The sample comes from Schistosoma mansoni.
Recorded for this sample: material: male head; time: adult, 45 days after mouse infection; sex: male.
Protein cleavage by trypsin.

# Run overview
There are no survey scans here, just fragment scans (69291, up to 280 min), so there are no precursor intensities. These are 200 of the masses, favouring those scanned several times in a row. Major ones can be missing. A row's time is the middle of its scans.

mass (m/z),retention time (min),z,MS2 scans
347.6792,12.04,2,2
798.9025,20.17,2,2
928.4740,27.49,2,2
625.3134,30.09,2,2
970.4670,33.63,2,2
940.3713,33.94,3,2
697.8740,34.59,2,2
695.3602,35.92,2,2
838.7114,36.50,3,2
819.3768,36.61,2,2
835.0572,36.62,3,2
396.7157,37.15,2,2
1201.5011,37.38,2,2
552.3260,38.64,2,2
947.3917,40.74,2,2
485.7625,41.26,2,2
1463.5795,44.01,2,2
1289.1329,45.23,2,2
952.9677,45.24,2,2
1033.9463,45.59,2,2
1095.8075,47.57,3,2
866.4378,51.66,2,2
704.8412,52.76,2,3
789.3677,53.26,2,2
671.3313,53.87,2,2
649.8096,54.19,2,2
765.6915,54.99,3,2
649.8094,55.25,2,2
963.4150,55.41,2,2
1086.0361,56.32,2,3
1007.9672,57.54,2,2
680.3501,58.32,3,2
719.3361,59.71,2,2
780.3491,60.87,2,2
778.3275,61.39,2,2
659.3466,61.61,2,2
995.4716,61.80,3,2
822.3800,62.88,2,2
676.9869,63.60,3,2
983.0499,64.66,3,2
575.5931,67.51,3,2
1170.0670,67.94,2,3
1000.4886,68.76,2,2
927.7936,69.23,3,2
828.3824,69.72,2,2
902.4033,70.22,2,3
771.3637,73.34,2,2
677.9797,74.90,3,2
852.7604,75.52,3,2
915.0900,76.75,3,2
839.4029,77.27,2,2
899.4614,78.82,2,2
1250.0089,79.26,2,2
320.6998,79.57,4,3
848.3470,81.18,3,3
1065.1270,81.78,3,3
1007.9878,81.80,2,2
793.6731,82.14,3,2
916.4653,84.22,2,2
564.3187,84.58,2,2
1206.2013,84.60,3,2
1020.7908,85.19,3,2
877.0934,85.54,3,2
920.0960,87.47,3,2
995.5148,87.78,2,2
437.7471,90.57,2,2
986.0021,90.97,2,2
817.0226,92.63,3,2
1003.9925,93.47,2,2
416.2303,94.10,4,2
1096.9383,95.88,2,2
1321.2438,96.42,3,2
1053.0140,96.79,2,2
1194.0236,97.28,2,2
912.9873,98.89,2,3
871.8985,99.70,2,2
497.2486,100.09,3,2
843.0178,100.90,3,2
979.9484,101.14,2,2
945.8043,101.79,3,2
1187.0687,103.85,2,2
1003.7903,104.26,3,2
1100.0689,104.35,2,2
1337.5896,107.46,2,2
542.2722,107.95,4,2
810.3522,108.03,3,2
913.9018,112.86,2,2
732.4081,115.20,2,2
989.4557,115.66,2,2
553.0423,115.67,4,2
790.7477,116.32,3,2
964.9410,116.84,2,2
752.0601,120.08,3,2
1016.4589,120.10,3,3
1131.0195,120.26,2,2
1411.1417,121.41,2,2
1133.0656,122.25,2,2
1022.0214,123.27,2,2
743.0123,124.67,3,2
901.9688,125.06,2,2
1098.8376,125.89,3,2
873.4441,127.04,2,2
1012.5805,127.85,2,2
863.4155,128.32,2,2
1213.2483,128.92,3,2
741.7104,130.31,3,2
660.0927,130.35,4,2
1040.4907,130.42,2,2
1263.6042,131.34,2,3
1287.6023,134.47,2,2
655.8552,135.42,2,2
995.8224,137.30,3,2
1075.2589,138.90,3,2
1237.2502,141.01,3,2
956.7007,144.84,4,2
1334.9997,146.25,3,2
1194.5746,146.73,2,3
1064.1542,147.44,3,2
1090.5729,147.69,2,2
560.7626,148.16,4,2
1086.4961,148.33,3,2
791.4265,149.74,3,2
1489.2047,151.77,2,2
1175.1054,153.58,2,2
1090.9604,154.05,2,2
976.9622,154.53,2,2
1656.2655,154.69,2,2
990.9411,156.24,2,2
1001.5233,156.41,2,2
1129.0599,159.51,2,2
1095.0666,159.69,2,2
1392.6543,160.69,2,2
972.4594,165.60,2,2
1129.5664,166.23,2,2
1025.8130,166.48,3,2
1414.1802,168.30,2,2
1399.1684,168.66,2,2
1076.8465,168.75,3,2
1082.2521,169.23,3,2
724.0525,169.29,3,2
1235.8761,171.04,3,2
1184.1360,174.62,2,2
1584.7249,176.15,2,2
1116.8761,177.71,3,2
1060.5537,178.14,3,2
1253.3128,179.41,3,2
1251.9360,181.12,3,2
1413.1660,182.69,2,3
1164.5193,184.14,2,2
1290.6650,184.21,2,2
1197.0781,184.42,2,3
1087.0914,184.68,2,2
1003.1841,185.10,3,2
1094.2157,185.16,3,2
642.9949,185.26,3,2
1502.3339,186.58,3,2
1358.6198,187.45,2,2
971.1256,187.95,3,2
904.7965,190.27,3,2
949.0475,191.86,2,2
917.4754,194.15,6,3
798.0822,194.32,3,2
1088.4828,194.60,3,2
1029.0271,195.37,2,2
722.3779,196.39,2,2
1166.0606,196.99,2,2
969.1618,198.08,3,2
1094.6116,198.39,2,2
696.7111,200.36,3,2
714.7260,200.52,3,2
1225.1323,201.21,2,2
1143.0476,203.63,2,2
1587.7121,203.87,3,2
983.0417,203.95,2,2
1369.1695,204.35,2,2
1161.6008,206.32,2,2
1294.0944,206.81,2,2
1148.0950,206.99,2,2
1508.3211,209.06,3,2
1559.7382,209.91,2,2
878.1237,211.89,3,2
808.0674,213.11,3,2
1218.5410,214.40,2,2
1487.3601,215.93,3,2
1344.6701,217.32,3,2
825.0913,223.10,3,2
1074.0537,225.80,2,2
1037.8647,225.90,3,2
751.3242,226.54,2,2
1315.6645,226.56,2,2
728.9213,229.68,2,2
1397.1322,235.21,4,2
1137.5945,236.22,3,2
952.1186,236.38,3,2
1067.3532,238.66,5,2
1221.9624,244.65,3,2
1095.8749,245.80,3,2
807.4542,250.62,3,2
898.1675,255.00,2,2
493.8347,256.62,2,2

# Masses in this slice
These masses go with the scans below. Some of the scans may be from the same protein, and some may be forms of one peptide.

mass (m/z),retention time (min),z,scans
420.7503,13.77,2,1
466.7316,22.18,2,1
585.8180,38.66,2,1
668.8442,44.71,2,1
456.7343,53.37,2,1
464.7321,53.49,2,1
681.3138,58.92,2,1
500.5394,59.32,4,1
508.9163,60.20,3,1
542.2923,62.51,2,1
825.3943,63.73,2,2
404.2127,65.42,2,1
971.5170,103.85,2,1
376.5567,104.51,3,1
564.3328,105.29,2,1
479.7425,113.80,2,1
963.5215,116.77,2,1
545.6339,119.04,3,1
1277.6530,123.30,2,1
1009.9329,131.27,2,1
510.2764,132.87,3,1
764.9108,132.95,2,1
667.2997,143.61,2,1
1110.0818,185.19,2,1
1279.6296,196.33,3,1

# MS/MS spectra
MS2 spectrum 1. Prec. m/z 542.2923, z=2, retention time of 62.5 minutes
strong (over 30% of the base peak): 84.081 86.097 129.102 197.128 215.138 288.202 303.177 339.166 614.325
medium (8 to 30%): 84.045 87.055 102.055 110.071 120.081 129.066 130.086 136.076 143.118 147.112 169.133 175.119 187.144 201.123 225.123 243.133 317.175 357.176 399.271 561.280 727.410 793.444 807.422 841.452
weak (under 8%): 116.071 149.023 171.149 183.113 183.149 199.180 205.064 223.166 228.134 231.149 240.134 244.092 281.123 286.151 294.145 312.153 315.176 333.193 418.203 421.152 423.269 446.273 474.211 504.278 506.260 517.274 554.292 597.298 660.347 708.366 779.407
Top hit: ELNLPVDQR
Confidence: 0.99
Runners-up: nothing close
Peak annotations:
ion	m/z
imm. L/I	86.097
y5	614.325
y2	303.177
a2	215.138
internal PV	197.128
b3-H2O	339.166
y1	175.119
b2-H2O	225.123
imm. N	87.055
y7	841.452
imm. E-H2O	84.045
b2	243.133
b3	357.176
a1	102.055
y6	727.410
internal PV-CO	169.133
internal LN	228.134
internal PVD	312.153
y2-NH3	286.151
y5-NH3	597.298
y3	418.203
y4	517.274
internal DQ	244.092

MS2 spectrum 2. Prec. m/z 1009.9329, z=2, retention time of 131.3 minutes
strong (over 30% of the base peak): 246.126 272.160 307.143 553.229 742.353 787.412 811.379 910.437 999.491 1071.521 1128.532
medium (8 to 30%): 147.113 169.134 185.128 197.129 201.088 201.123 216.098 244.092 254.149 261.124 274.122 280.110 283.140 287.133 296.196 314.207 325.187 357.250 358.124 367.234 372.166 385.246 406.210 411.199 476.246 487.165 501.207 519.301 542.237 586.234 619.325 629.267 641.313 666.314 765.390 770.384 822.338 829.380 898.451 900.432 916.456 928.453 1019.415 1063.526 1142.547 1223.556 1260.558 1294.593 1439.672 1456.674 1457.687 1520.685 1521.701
Top hit: C[+57.0215]IQDDNMAPYYELVC[+57.0215]K
Confidence: 0.90
Runners-up: nothing close
Peak annotations:
ion	m/z
a2	246.126
y8	1071.521
y2	307.143
y3	406.210
y1	147.113
y9	1142.547
b2	274.122
y4	519.301
Probable co-eluting peptide: ISLALPVGAIM[+15.9949]NC[+57.0215]ADNSGAK (2+), giving b2 201.123, b3 314.207, b4 385.246, y5 476.246, y8 822.338, y15 1520.685

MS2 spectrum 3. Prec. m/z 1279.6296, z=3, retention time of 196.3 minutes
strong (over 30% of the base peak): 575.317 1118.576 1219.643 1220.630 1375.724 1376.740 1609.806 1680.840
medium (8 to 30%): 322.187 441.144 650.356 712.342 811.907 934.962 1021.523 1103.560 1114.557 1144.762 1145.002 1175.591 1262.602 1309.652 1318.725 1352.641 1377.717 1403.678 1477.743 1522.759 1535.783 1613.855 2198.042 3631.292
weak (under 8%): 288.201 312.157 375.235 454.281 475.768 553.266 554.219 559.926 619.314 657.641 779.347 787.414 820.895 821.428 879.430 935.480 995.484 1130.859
Top hit: IHALSQHLDSYSSLSLDSMAASFGVTPAFLDAELSR
Confidence: 0.90
Runners-up: nothing close
Peak annotations:
ion	m/z
y10	1118.576
y5	575.317
y13	1375.724
y15	1609.806
y11	1219.643
y16	1680.840
y14	1522.759
b3	322.187
y12	1318.725
y21	2198.042
b12	1352.641
b15-NH3++	811.907
y9	1021.523
b6	650.356
b21++	1114.557
b25++	1309.652
b7	787.414
y3	375.235

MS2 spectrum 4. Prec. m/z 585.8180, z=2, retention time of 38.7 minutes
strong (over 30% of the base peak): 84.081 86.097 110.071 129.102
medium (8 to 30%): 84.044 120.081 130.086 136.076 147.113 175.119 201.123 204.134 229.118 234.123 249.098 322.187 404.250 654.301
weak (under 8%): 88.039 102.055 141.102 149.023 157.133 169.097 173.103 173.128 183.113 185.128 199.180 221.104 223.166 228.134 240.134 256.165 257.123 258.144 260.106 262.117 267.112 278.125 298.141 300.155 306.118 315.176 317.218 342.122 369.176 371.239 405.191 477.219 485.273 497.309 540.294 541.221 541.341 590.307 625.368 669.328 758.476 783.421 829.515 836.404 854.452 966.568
Top hit: M[+15.9949]GHAGAIISLGK
Confidence: 0.99
Runners-up: nothing close
Peak annotations:
ion	m/z
imm. L/I	86.097
imm. H	110.071
y1-H2O	129.102
imm. K-NH3	84.081
y1	147.113
y2	204.134
y1-NH3	130.086
b7	654.301
y4	404.250
y3	317.218
b3-CH4SO	278.125
internal SLG-H2O	240.134
b3	342.122
b6	541.221
y9	829.515
y10	966.568
b6-CH4SO	477.219
internal SLG	258.144
b7-CH4SO	590.307
y8	758.476
b9-H2O	836.404

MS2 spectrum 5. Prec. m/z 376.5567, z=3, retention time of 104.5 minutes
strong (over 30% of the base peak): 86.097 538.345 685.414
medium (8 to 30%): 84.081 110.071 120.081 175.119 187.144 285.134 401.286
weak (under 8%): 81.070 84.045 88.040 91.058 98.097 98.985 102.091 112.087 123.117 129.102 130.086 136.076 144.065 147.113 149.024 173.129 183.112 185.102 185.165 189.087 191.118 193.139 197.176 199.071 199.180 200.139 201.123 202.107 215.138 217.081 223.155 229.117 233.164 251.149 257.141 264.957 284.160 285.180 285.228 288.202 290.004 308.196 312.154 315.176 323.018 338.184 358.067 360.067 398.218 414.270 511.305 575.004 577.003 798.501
Top hit: LDTIFHIIR
Confidence: 0.99
Runners-up: nothing close
Peak annotations:
ion	m/z
imm. L/I	86.097
y5	685.414
y4	538.345
imm. F	120.081
y1	175.119
imm. H	110.071
internal TI-CO	187.144
y3	401.286
internal FH	285.134
y2	288.202
internal IFH	398.218
a2	201.123
internal DT	217.081
internal HI	251.149
internal DT-CO	189.087
internal HI-CO	223.155
y6	798.501
b3-H2O	312.154
b2	229.117
internal FH-CO	257.141
imm. D	88.040
internal DT-H2O	199.071
internal TI	215.138
internal IFHI	511.305
imm. R-NH3	112.087

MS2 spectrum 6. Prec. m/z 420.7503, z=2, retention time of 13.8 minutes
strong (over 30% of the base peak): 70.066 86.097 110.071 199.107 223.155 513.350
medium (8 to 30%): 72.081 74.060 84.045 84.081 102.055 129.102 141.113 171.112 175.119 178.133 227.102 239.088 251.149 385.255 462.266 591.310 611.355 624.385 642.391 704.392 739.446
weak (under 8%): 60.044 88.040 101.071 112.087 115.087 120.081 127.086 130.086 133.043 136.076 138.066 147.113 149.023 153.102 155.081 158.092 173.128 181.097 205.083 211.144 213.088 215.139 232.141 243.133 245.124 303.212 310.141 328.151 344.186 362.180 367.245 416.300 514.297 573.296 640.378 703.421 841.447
Top hit: TPEPLRK
Confidence: 0.99
Runners-up: nothing close
Peak annotations:
ion	m/z
y4	513.350
imm. P	70.066
b2	199.107
imm. L/I	86.097
y6	739.446
imm. K-NH3	84.081
internal PE	227.102
y1-H2O	129.102
a1	74.060
a2	171.112
y5	642.391
imm. E-H2O	84.045
y5-H2O	624.385
imm. E	102.055
y1	147.113
y1-NH3	130.086
imm. R-NH3	112.087
internal PLR	367.245
b2-H2O	181.097
y2	303.212
b3-H2O	310.141
y3	416.300
b3	328.151
internal PL	211.144

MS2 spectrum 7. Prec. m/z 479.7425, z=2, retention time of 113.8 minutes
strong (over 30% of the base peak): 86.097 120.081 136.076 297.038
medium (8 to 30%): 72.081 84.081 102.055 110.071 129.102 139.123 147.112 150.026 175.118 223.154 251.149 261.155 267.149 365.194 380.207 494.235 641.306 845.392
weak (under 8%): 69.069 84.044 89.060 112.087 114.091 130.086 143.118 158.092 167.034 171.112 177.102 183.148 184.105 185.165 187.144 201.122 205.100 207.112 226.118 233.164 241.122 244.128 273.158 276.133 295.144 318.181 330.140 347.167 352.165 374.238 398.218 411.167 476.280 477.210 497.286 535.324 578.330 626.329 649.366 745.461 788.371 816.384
Top hit: IGFFFGDR
Confidence: 0.99
Runners-up: nothing close
Peak annotations:
ion	m/z
imm. L/I	86.097
imm. F	120.081
y1	175.118
y7	845.392
y4	494.235
y5	641.306
internal FF-CO	267.149
b2	171.112
y4-NH3	477.210
y3	347.167
y1-NH3	158.092
y6	788.371
y3-NH3	330.140
a2	143.118
internal FF	295.144
internal GFF	352.165
b3	318.181
imm. R-NH3	112.087

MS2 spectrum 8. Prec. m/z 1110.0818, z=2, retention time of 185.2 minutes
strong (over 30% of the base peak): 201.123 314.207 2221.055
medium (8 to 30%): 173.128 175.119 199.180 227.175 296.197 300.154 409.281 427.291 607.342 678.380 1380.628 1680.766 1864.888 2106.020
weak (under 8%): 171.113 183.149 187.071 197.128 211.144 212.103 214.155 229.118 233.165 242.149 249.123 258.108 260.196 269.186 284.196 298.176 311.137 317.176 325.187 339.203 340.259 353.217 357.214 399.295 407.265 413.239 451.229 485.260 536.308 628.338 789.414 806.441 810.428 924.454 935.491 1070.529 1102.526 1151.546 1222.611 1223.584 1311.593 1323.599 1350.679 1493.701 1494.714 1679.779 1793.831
Top hit: SIILLGEIGGDSEEQAAEFLK
Confidence: 0.90
Runners-up: nothing close
Peak annotations:
ion	m/z
b3	314.207
b2	201.123
y13	1380.628
b4	427.291
b4-H2O	409.281
internal II	227.175
a2	173.128
b3-H2O	296.197
internal II-CO	199.180
y5	607.342
internal LGE	300.154
y6	678.380
y16	1679.779
y4	536.308
y10	1151.546
y14 13C	1494.714
y2	260.196
y3	407.265
y12	1323.599
internal LLGE	413.239
y14	1493.701
y7	806.441
internal LG	171.113
y7-NH3	789.414
internal GE	187.071
internal LLG	284.196
a4	399.295
internal IIL	340.259
internal EQ	258.108
y8	935.491

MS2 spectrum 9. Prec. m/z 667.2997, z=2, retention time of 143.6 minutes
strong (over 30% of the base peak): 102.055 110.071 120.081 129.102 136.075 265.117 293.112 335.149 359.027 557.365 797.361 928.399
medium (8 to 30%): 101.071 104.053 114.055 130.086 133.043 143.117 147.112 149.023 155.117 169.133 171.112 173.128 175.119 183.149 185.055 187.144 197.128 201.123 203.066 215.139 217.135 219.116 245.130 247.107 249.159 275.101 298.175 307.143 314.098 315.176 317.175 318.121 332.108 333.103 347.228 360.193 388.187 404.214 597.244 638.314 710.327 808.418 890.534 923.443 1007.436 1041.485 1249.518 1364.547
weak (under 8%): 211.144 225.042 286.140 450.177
Top hit: EYLMSLFDC[+57.0215]R
Confidence: 0.99
Runners-up: nothing close
Peak annotations:
ion	m/z
y2	335.149
a2	265.117
imm. Y	136.075
imm. F	120.081
y6	797.361
y7	928.399
b2	293.112
a1	102.055
y1	175.119
internal SL-CO	173.128
y5	710.327
y4	597.244
internal SL	201.123
imm. M	104.053
y8	1041.485
b3-H2O	388.187
b2-H2O	275.101
internal LM-CO	217.135
y2-NH3	318.121
imm. C(cam)	133.043
internal LM	245.130
y3	450.177

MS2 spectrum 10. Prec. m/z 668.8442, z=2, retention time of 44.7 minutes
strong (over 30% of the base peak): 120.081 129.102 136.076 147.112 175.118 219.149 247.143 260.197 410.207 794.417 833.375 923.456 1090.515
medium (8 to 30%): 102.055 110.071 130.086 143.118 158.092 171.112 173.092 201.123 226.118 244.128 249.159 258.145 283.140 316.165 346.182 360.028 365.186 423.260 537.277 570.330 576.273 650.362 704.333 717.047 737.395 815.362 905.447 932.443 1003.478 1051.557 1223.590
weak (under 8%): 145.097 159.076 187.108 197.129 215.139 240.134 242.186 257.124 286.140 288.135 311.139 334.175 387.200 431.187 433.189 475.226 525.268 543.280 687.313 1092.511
Top hit: IGDKEGSLSQFR
Confidence: 0.99
Runners-up: nothing close
Peak annotations:
ion	m/z
y7	794.417
y8	923.456
imm. F	120.081
y1	175.118
y9	1051.557
y11	1223.590
y4	537.277
y6	737.395
y8-H2O	905.447
b2	171.112
a2	143.118
y1-NH3	158.092
a3	258.145
imm. E	102.055
y5	650.362
b3	286.140
b5-H2O	525.268
b5	543.280
Probable co-eluting peptide: VFSAVEQTEGNR (2+), giving b2 247.143, b3 334.175, y3 346.182, y4 475.226, y5 576.273, y6 704.333, y7 833.375, y8 932.443, y9 1003.478, y10 1090.515

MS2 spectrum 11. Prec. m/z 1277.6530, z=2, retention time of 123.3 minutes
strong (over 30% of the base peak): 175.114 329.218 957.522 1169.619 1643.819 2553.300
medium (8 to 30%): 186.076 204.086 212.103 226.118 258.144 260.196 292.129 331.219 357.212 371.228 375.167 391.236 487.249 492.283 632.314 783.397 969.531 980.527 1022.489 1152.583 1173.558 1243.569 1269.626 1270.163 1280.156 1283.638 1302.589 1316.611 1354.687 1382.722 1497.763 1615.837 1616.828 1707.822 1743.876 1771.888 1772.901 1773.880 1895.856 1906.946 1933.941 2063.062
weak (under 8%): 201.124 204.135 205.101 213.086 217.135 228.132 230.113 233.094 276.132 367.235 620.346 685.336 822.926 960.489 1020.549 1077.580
Top hit: VSGIIETTRPDNVNFQYQTMIK
Confidence: 0.99
Runners-up: nothing close
Peak annotations:
ion	m/z
b11	1169.619
a4	329.218
b9	957.522
b15	1643.819
b16 13C	1772.901
b16	1771.888
b13	1382.722
a15 13C	1616.828
y2	260.196
b3-H2O	226.118
y4	492.283
y3	391.236
b12	1283.638
a15	1615.837
b4	357.212
internal SGII	371.228
y6	783.397
internal SGI	258.144
b11-NH3	1152.583
y5	620.346

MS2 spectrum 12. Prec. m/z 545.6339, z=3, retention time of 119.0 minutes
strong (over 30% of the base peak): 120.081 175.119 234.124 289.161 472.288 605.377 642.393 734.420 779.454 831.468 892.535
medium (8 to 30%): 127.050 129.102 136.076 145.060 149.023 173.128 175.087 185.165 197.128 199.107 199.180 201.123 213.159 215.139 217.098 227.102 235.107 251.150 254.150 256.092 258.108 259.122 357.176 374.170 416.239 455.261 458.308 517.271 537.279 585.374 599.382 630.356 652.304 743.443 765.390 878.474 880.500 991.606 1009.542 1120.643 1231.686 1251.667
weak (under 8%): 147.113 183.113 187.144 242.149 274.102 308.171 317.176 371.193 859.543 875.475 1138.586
Top hit: GSEIQEVLHGLPTVR
Confidence: 0.99
Runners-up: nothing close
Peak annotations:
ion	m/z
y7	779.454
y6	642.393
y8	892.535
y1	175.119
y4	472.288
y11-NH3	1231.686
b3-H2O	256.092
y10	1120.643
b2-H2O	127.050
y9	991.606
y4-NH3	455.261
y5	585.374
internal QEV	357.176
b2	145.060
internal EIQ	371.193
b3	274.102
internal LHG	308.171

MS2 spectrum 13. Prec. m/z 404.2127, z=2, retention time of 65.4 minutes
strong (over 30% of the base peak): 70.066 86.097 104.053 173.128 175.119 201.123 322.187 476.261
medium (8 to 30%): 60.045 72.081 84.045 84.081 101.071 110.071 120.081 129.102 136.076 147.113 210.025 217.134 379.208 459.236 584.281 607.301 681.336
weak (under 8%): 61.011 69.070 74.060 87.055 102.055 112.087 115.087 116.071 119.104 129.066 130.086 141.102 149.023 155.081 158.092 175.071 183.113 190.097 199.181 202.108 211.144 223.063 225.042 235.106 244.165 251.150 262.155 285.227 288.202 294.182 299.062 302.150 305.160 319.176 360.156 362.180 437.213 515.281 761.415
Top hit: SLMPGFR
Confidence: 0.99
Runners-up: nothing close
Peak annotations:
ion	m/z
imm. L/I	86.097
imm. P	70.066
a2	173.128
y4	476.261
y2	322.187
b2	201.123
imm. M	104.053
y1	175.119
imm. F	120.081
y4-NH3	459.236
y5	607.301
y3	379.208
a1	60.045
y1-NH3	158.092
internal PG	155.081
y2-NH3	305.160
imm. R-NH3	112.087
y3-NH3	362.180
internal PGF	302.150
b2-H2O	183.113

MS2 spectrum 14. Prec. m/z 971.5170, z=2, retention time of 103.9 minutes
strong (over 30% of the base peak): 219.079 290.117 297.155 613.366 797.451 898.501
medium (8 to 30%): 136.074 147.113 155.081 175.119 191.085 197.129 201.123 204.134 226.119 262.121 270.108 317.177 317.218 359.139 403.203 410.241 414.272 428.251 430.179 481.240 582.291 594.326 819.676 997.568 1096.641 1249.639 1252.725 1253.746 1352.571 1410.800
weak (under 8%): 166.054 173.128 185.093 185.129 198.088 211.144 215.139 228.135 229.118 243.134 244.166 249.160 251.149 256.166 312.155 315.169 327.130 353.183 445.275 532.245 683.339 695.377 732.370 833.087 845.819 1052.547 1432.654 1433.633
Top hit: M[+15.9949]AALESAGVVVTPSPAQIGK
Confidence: 0.99
Runners-up: nothing close
Peak annotations:
ion	m/z
y8	797.451
y6	613.366
b3	290.117
b2	219.079
y9	898.501
internal PAQ	297.155
y11	1096.641
y10	997.568
internal PSPAQI	594.326
internal PSPAQ	481.240
y15	1410.800
b2-CH4SO	155.081
y13	1252.725
a3	262.121
b3-CH4SO	226.119
y1	147.113
b4	403.203
internal PAQI	410.241
y4-NH3	428.251
internal VT	201.123
a2	191.085
y3	317.218
y2	204.134
b5	532.245
internal LE	243.134
internal AL	185.129
internal PSPA	353.183
internal SAGV	315.169
internal PS	185.093
internal AGV	228.135
y4	445.275
internal LE-CO	215.139
b8-CH4SO	683.339
internal VT-CO	173.128
internal AAL	256.166

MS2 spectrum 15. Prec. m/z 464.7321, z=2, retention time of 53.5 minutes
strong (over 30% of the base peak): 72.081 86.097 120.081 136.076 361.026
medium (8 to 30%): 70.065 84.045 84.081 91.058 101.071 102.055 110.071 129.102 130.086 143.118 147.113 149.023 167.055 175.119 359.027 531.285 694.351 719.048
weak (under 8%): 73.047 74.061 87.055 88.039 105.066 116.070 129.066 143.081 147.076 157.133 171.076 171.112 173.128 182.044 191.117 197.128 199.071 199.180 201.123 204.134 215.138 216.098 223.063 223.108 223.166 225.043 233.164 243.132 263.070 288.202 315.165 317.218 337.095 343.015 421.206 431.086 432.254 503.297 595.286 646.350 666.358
Top hit: GLYSM[+15.9949]SVR
Confidence: 0.98
Runners-up: nothing close
Peak annotations:
ion	m/z
imm. L/I	86.097
imm. Y	136.076
imm. V	72.081
y1	175.119
a2	143.118
y5-CH4SO	531.285
y6-CH4SO	694.351
y5	595.286
b2	171.112
b4	421.206

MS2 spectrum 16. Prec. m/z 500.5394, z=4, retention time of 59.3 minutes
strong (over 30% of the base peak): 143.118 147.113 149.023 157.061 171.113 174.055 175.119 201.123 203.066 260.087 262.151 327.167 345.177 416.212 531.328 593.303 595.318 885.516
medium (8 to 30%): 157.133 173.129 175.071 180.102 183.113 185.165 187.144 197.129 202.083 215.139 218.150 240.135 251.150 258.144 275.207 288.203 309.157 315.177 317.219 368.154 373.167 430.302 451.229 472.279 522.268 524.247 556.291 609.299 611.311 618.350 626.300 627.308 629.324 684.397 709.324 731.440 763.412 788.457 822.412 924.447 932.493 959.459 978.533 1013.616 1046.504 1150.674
Top hit: IGIM[+15.9949]PAHIHKPGTVGIVSR
Confidence: 0.99
Runners-up: nothing close
Peak annotations:
ion	m/z
y9	885.516
y1	175.119
a2	143.118
y5	531.328
y2	262.151
b2	171.113
y8	788.457
internal GTV-H2O	240.135
b15++	763.412
y11	1150.674
y7	731.440
y10	1013.616
internal GTV	258.144
internal PAHIHK	684.397

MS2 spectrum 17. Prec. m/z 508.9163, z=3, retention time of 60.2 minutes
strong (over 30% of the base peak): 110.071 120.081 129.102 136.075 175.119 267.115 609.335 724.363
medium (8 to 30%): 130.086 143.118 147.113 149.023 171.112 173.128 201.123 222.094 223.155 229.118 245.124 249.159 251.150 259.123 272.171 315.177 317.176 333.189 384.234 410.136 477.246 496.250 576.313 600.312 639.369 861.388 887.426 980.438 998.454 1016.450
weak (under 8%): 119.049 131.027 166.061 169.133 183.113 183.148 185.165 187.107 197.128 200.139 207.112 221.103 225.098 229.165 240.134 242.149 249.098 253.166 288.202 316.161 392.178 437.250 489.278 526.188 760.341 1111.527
Top hit: YLHLHTC[+57.0215]YYVR
Confidence: 0.99
Runners-up: nothing close
Peak annotations:
ion	m/z
imm. Y	136.075
imm. H	110.071
y1	175.119
y7	998.454
y6	861.388
a2	249.159
y7-H2O	980.438
y4	600.312
y5	760.341
y3	437.250
y8	1111.527

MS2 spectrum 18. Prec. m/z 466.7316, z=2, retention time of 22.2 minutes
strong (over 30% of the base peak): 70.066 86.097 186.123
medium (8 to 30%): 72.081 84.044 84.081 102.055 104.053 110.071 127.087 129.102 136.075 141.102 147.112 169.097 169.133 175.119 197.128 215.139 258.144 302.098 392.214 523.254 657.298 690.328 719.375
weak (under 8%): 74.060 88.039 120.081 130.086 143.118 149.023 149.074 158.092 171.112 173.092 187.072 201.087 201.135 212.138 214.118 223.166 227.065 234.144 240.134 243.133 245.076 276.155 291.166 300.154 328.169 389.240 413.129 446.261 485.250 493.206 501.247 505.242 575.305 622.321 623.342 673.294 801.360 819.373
Top hit: LEDEGLEK
Confidence: 0.99
Runners-up: nothing close
Peak annotations:
ion	m/z
imm. L/I	86.097
y1-H2O	129.102
a2	215.139
imm. K-NH3	84.081
imm. E	102.055
internal DEG	302.098
y1	147.112
y2-H2O	258.144
imm. E-H2O	84.044
y6	690.328
y4	446.261
y2	276.155
y1-NH3	130.086
y5	575.305
b2	243.133
y7	819.373
y7-H2O	801.360
imm. D	88.039
internal EGL	300.154
y3	389.240
Probable co-eluting peptide: NVPVMTGSK (2+), giving b2 214.118, y2 234.144, y3 291.166, y4 392.214, y5 523.254, y6 622.321, y7 719.375

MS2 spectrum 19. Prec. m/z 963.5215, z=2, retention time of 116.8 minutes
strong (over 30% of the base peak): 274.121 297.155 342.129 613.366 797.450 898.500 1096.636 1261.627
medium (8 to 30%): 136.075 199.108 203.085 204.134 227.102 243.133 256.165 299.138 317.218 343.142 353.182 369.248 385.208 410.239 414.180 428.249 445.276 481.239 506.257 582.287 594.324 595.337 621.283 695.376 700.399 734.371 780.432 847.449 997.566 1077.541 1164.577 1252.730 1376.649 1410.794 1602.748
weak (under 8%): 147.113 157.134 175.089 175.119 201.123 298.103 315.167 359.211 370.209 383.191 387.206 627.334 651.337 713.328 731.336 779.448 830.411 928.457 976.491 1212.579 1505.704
Against scan 14, this peptide measures about 15.99 Da lighter. Shared peaks include scan 14's y4, y6, y8, y9, y10, y11, y13 and y15. Moved by the same mass: scan 14's b2 to 203.085, b3 to 274.121, b4 to 387.206.
Top hit: MAALESAGVVVTPSPAQIGK
Confidence: 0.99
Runners-up: nothing close
Peak annotations:
ion	m/z
y8	797.450
y6	613.366
y9	898.500
b3	274.121
y11	1096.636
internal PAQ	297.155
y10	997.566
y13	1252.730
b2	203.085
internal PSPAQ	481.239
internal PSPAQI	594.324
internal PAQI	410.239
y15	1410.794
internal TP	199.108
y7	700.399
y4-NH3	428.249
y4	445.276
y2	204.134
internal LE	243.133
y3	317.218
internal AAL	256.165
internal AALE	385.208
y8-NH3	780.432
internal PSPA	353.182
internal VT	201.123
b8	731.336
b4	387.206
b9	830.411
a4	359.211
a2	175.089
internal SAGV	315.167
internal AQIG	370.209
internal TPSP	383.191
b8-H2O	713.328
y1	147.113

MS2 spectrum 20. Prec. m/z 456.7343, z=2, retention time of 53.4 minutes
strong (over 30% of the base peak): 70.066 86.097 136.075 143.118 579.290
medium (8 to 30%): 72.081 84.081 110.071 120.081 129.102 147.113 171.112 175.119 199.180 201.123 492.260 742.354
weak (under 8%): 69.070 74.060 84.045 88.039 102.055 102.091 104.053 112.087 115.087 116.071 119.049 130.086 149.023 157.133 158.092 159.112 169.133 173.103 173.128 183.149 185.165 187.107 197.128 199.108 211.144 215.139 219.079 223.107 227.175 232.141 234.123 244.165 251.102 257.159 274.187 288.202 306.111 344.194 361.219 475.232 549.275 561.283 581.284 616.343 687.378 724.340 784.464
Relative to scan 15, this peptide measures about 16.00 Da lighter. Recurring here: that scan's b2 and y1. Moved by the same mass: that scan's y5 to 579.290.
Top hit: GLYSMSVR
Confidence: 0.99
Runners-up: nothing close
Peak annotations:
ion	m/z
imm. L/I	86.097
imm. Y	136.075
a2	143.118
y5	579.290
y1	175.119
imm. V	72.081
y6	742.354
y4	492.260
b2	171.112
y1-NH3	158.092
y3	361.219
internal YS-CO	223.107
internal SV	187.107
internal SV-CO	159.112
imm. M	104.053
imm. R-NH3	112.087
internal YS	251.102
y3-NH3	344.194
y2-NH3	257.159
internal SM	219.079
y6-H2O	724.340
internal SMS	306.111
y2	274.187
y4-NH3	475.232
y5-H2O	561.283

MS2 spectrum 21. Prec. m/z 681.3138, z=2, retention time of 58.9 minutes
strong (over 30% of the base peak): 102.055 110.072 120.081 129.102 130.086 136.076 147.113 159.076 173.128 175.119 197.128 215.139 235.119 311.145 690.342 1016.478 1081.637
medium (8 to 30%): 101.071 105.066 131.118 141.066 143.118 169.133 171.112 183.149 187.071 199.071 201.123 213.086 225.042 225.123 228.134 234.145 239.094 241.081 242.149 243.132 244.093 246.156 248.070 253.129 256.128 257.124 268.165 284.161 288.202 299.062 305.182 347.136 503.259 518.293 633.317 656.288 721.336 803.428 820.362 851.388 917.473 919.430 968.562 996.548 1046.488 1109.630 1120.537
Top hit: DAEENLGDTEIR
Confidence: 0.99
Runners-up: nothing close
Peak annotations:
ion	m/z
y1	175.119
y6	690.342
imm. E	102.055
a2	159.076
b2	187.071
y4	518.293
y2	288.202
y8	917.473
y5	633.317
y7	803.428

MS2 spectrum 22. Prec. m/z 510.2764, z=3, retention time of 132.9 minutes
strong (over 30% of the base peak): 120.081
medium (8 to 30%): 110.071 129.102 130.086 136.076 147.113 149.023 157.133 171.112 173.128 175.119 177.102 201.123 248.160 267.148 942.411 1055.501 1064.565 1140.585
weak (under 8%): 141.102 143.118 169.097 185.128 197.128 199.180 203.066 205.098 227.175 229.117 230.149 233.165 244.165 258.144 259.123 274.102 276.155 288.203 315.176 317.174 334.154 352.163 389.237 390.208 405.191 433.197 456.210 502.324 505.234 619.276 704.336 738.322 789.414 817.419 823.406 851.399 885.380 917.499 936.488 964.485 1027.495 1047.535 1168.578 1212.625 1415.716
Against scan 7, the neutral mass is about 570.34 Da heavier. Shared peaks include scan 7's b2. Moved by the same mass: scan 7's y3 to 917.499 (y8 here), y4 to 1064.565 (y9 here), y7 to 1415.716 (y12 here).
Top hit: IGFFFGDRDLITK
Confidence: 0.99
Runners-up: nothing close
Peak annotations:
ion	m/z
imm. F	120.081
y1-H2O	129.102
y1	147.113
y9	1064.565
y1-NH3	130.086
y2	248.160
a10	1140.585
b9	1055.501
b2	171.112
y8	917.499
a2	143.118
b10	1168.578
a9	1027.495
y2-H2O	230.149
y12	1415.716
y9-NH3	1047.535
internal GFF	352.163

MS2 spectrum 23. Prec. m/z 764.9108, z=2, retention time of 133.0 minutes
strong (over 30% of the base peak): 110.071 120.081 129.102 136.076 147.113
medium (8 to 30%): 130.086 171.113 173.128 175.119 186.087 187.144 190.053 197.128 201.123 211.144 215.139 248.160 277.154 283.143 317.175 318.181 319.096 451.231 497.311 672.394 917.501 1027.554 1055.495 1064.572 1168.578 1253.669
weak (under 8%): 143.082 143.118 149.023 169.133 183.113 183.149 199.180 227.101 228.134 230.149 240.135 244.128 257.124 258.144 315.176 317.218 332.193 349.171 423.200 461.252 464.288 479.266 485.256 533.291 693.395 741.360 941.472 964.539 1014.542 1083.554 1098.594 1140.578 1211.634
The same neutral mass as scan 22, in a different charge state and at about the same time. Shared peaks include that scan's b2, b9, b10, y1, y2, y8 and y9.
Top hit: IGFFFGDRDLITK
Confidence: 0.99
Runners-up: nothing close
Peak annotations:
ion	m/z
imm. F	120.081
y1-H2O	129.102
y1	147.113
y1-NH3	130.086
y2	248.160
b9	1055.495
y9	1064.572
b2	171.113
b3	318.181
y8	917.501
b10	1168.578
a10	1140.578
a2	143.118
y10	1211.634
y2-H2O	230.149

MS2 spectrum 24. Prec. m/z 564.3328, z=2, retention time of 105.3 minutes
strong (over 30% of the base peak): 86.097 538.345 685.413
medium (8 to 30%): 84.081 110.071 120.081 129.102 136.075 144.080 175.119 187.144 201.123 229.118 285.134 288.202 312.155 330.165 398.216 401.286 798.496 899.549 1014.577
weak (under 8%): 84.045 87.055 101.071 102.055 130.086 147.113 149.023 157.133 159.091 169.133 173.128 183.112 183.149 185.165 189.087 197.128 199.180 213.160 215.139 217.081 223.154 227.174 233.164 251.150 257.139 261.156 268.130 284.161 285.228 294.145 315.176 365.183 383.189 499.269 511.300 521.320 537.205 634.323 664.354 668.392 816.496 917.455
Same neutral mass as scan 5, at another charge. The peaks in common include scan 5's b2, y1, y2, y3, y4, y5 and y6.
Top hit: LDTIFHIIR
Confidence: 0.99
Runners-up: nothing close
Peak annotations:
ion	m/z
imm. L/I	86.097
y5	685.413
y4	538.345
y1	175.119
imm. H	110.071
b2	229.118
imm. F	120.081
b3-H2O	312.155
internal TI-CO	187.144
a2	201.123
b3	330.165
internal FH	285.134
y7	899.549
internal IFH	398.216
y3	401.286
y2	288.202
y6	798.496
y8	1014.577
internal HI	251.150
internal TI	215.139
internal II-CO	199.180
internal DT	217.081
internal FH-CO	257.139
internal HI-CO	223.154
internal TI-H2O	197.128
y4-NH3	521.320
internal II	227.174
internal TIFH	499.269
y5-NH3	668.392
internal IFHI	511.300
internal DT-CO	189.087

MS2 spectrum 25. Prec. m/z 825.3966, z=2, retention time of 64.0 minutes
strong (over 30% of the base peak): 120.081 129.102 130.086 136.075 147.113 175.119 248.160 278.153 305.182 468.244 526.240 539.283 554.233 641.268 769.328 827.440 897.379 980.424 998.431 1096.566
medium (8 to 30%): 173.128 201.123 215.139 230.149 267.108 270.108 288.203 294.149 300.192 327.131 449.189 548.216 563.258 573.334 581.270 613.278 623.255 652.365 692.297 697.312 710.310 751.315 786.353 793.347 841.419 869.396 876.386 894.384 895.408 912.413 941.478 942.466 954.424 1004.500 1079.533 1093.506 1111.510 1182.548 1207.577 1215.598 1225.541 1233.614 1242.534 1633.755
Top hit: [-17.0265]-QGTFHSQQTLAYGTK
Confidence: 0.99
Runners-up: nothing close
Peak annotations:
ion	m/z
b9-H2O	980.424
y1-H2O	129.102
a5	526.240
y1	147.113
y4	468.244
b5	554.233
y3	305.182
b9	998.431
imm. F	120.081
imm. Y	136.075
y10	1096.566
y1-NH3	130.086
b8	897.379
y5	539.283
b6	641.268
b7	769.328
y2	248.160
b11	1182.548
b10	1111.510
b7-H2O	751.315
b10-H2O	1093.506
y2-H2O	230.149
y11-H2O	1215.598
y11	1233.614
b8++	449.189
b6-H2O	623.255
y10-NH3	1079.533
b3	270.108
internal TL	215.139
y6	652.365

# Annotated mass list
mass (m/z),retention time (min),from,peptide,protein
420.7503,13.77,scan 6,TPEPLRK,26S proteasome non-ATPase regulatory subunit 6 (G4VGE8)
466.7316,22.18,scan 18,LEDEGLEK,26S proteasome non-ATPase regulatory subunit 6 (G4VGE8)
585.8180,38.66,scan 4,M[+15.9949]GHAGAIISLGK,"Succinate--CoA ligase [ADP/GDP-forming] subunit alpha, mitochondrial (G4VI16)"
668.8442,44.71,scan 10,IGDKEGSLSQFR,26S proteasome non-ATPase regulatory subunit 6 (G4VGE8)
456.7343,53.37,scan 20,GLYSMSVR,26S proteasome non-ATPase regulatory subunit 6 (G4VGE8)
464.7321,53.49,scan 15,GLYSM[+15.9949]SVR,26S proteasome non-ATPase regulatory subunit 6 (G4VGE8)
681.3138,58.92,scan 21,DAEENLGDTEIR,26S proteasome non-ATPase regulatory subunit 6 (G4VGE8)
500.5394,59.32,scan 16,IGIM[+15.9949]PAHIHKPGTVGIVSR,"Succinate--CoA ligase [ADP/GDP-forming] subunit alpha, mitochondrial (G4VI16)"
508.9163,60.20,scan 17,YLHLHTC[+57.0215]YYVR,26S proteasome non-ATPase regulatory subunit 6 (G4VGE8)
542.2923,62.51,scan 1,ELNLPVDQR,26S proteasome non-ATPase regulatory subunit 6 (G4VGE8)
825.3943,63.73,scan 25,[-17.0265]-QGTFHSQQTLAYGTK,"Succinate--CoA ligase [ADP/GDP-forming] subunit alpha, mitochondrial (G4VI16)"
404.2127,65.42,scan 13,SLMPGFR,26S proteasome non-ATPase regulatory subunit 6 (G4VGE8)
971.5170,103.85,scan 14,M[+15.9949]AALESAGVVVTPSPAQIGK,"Succinate--CoA ligase [ADP/GDP-forming] subunit alpha, mitochondrial (G4VI16)"
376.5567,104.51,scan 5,LDTIFHIIR,26S proteasome non-ATPase regulatory subunit 6 (G4VGE8)
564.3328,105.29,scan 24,LDTIFHIIR,26S proteasome non-ATPase regulatory subunit 6 (G4VGE8)
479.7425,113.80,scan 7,IGFFFGDR,26S proteasome non-ATPase regulatory subunit 6 (G4VGE8)
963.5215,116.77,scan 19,MAALESAGVVVTPSPAQIGK,"Succinate--CoA ligase [ADP/GDP-forming] subunit alpha, mitochondrial (G4VI16)"
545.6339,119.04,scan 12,GSEIQEVLHGLPTVR,26S proteasome non-ATPase regulatory subunit 6 (G4VGE8)
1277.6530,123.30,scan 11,VSGIIETTRPDNVNFQYQTMIK,26S proteasome non-ATPase regulatory subunit 6 (G4VGE8)
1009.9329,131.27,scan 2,C[+57.0215]IQDDNMAPYYELVC[+57.0215]K,26S proteasome non-ATPase regulatory subunit 6 (G4VGE8)
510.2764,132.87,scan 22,IGFFFGDRDLITK,26S proteasome non-ATPase regulatory subunit 6 (G4VGE8)
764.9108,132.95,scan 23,IGFFFGDRDLITK,26S proteasome non-ATPase regulatory subunit 6 (G4VGE8)
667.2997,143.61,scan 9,EYLMSLFDC[+57.0215]R,26S proteasome non-ATPase regulatory subunit 6 (G4VGE8)
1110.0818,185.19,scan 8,SIILLGEIGGDSEEQAAEFLK,"Succinate--CoA ligase [ADP/GDP-forming] subunit alpha, mitochondrial (G4VI16)"
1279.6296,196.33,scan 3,IHALSQHLDSYSSLSLDSMAASFGVTPAFLDAELSR,26S proteasome non-ATPase regulatory subunit 6 (G4VGE8)

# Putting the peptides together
- Scans 1, 2, 3, 5, 6, 7, 9, 10, 11, 12, 13, 15, 17, 18, 20, 21, 22, 23 and 24: 16 peptides of 26S proteasome non-ATPase regulatory subunit 6 (G4VGE8). These scans cover residues 6-13, 31-37, 46-70, 92-103, 116-127, 133-161, 187-194, 245-269, 289-299, 303-338 and 352-373 of its 391 residues.
- Scans 4, 8, 14, 16, 19 and 25: 5 peptides of Succinate--CoA ligase [ADP/GDP-forming] subunit alpha, mitochondrial (G4VI16). These scans cover residues 68-82, 184-202, 252-272, 298-309 and 316-335 of its 347 residues.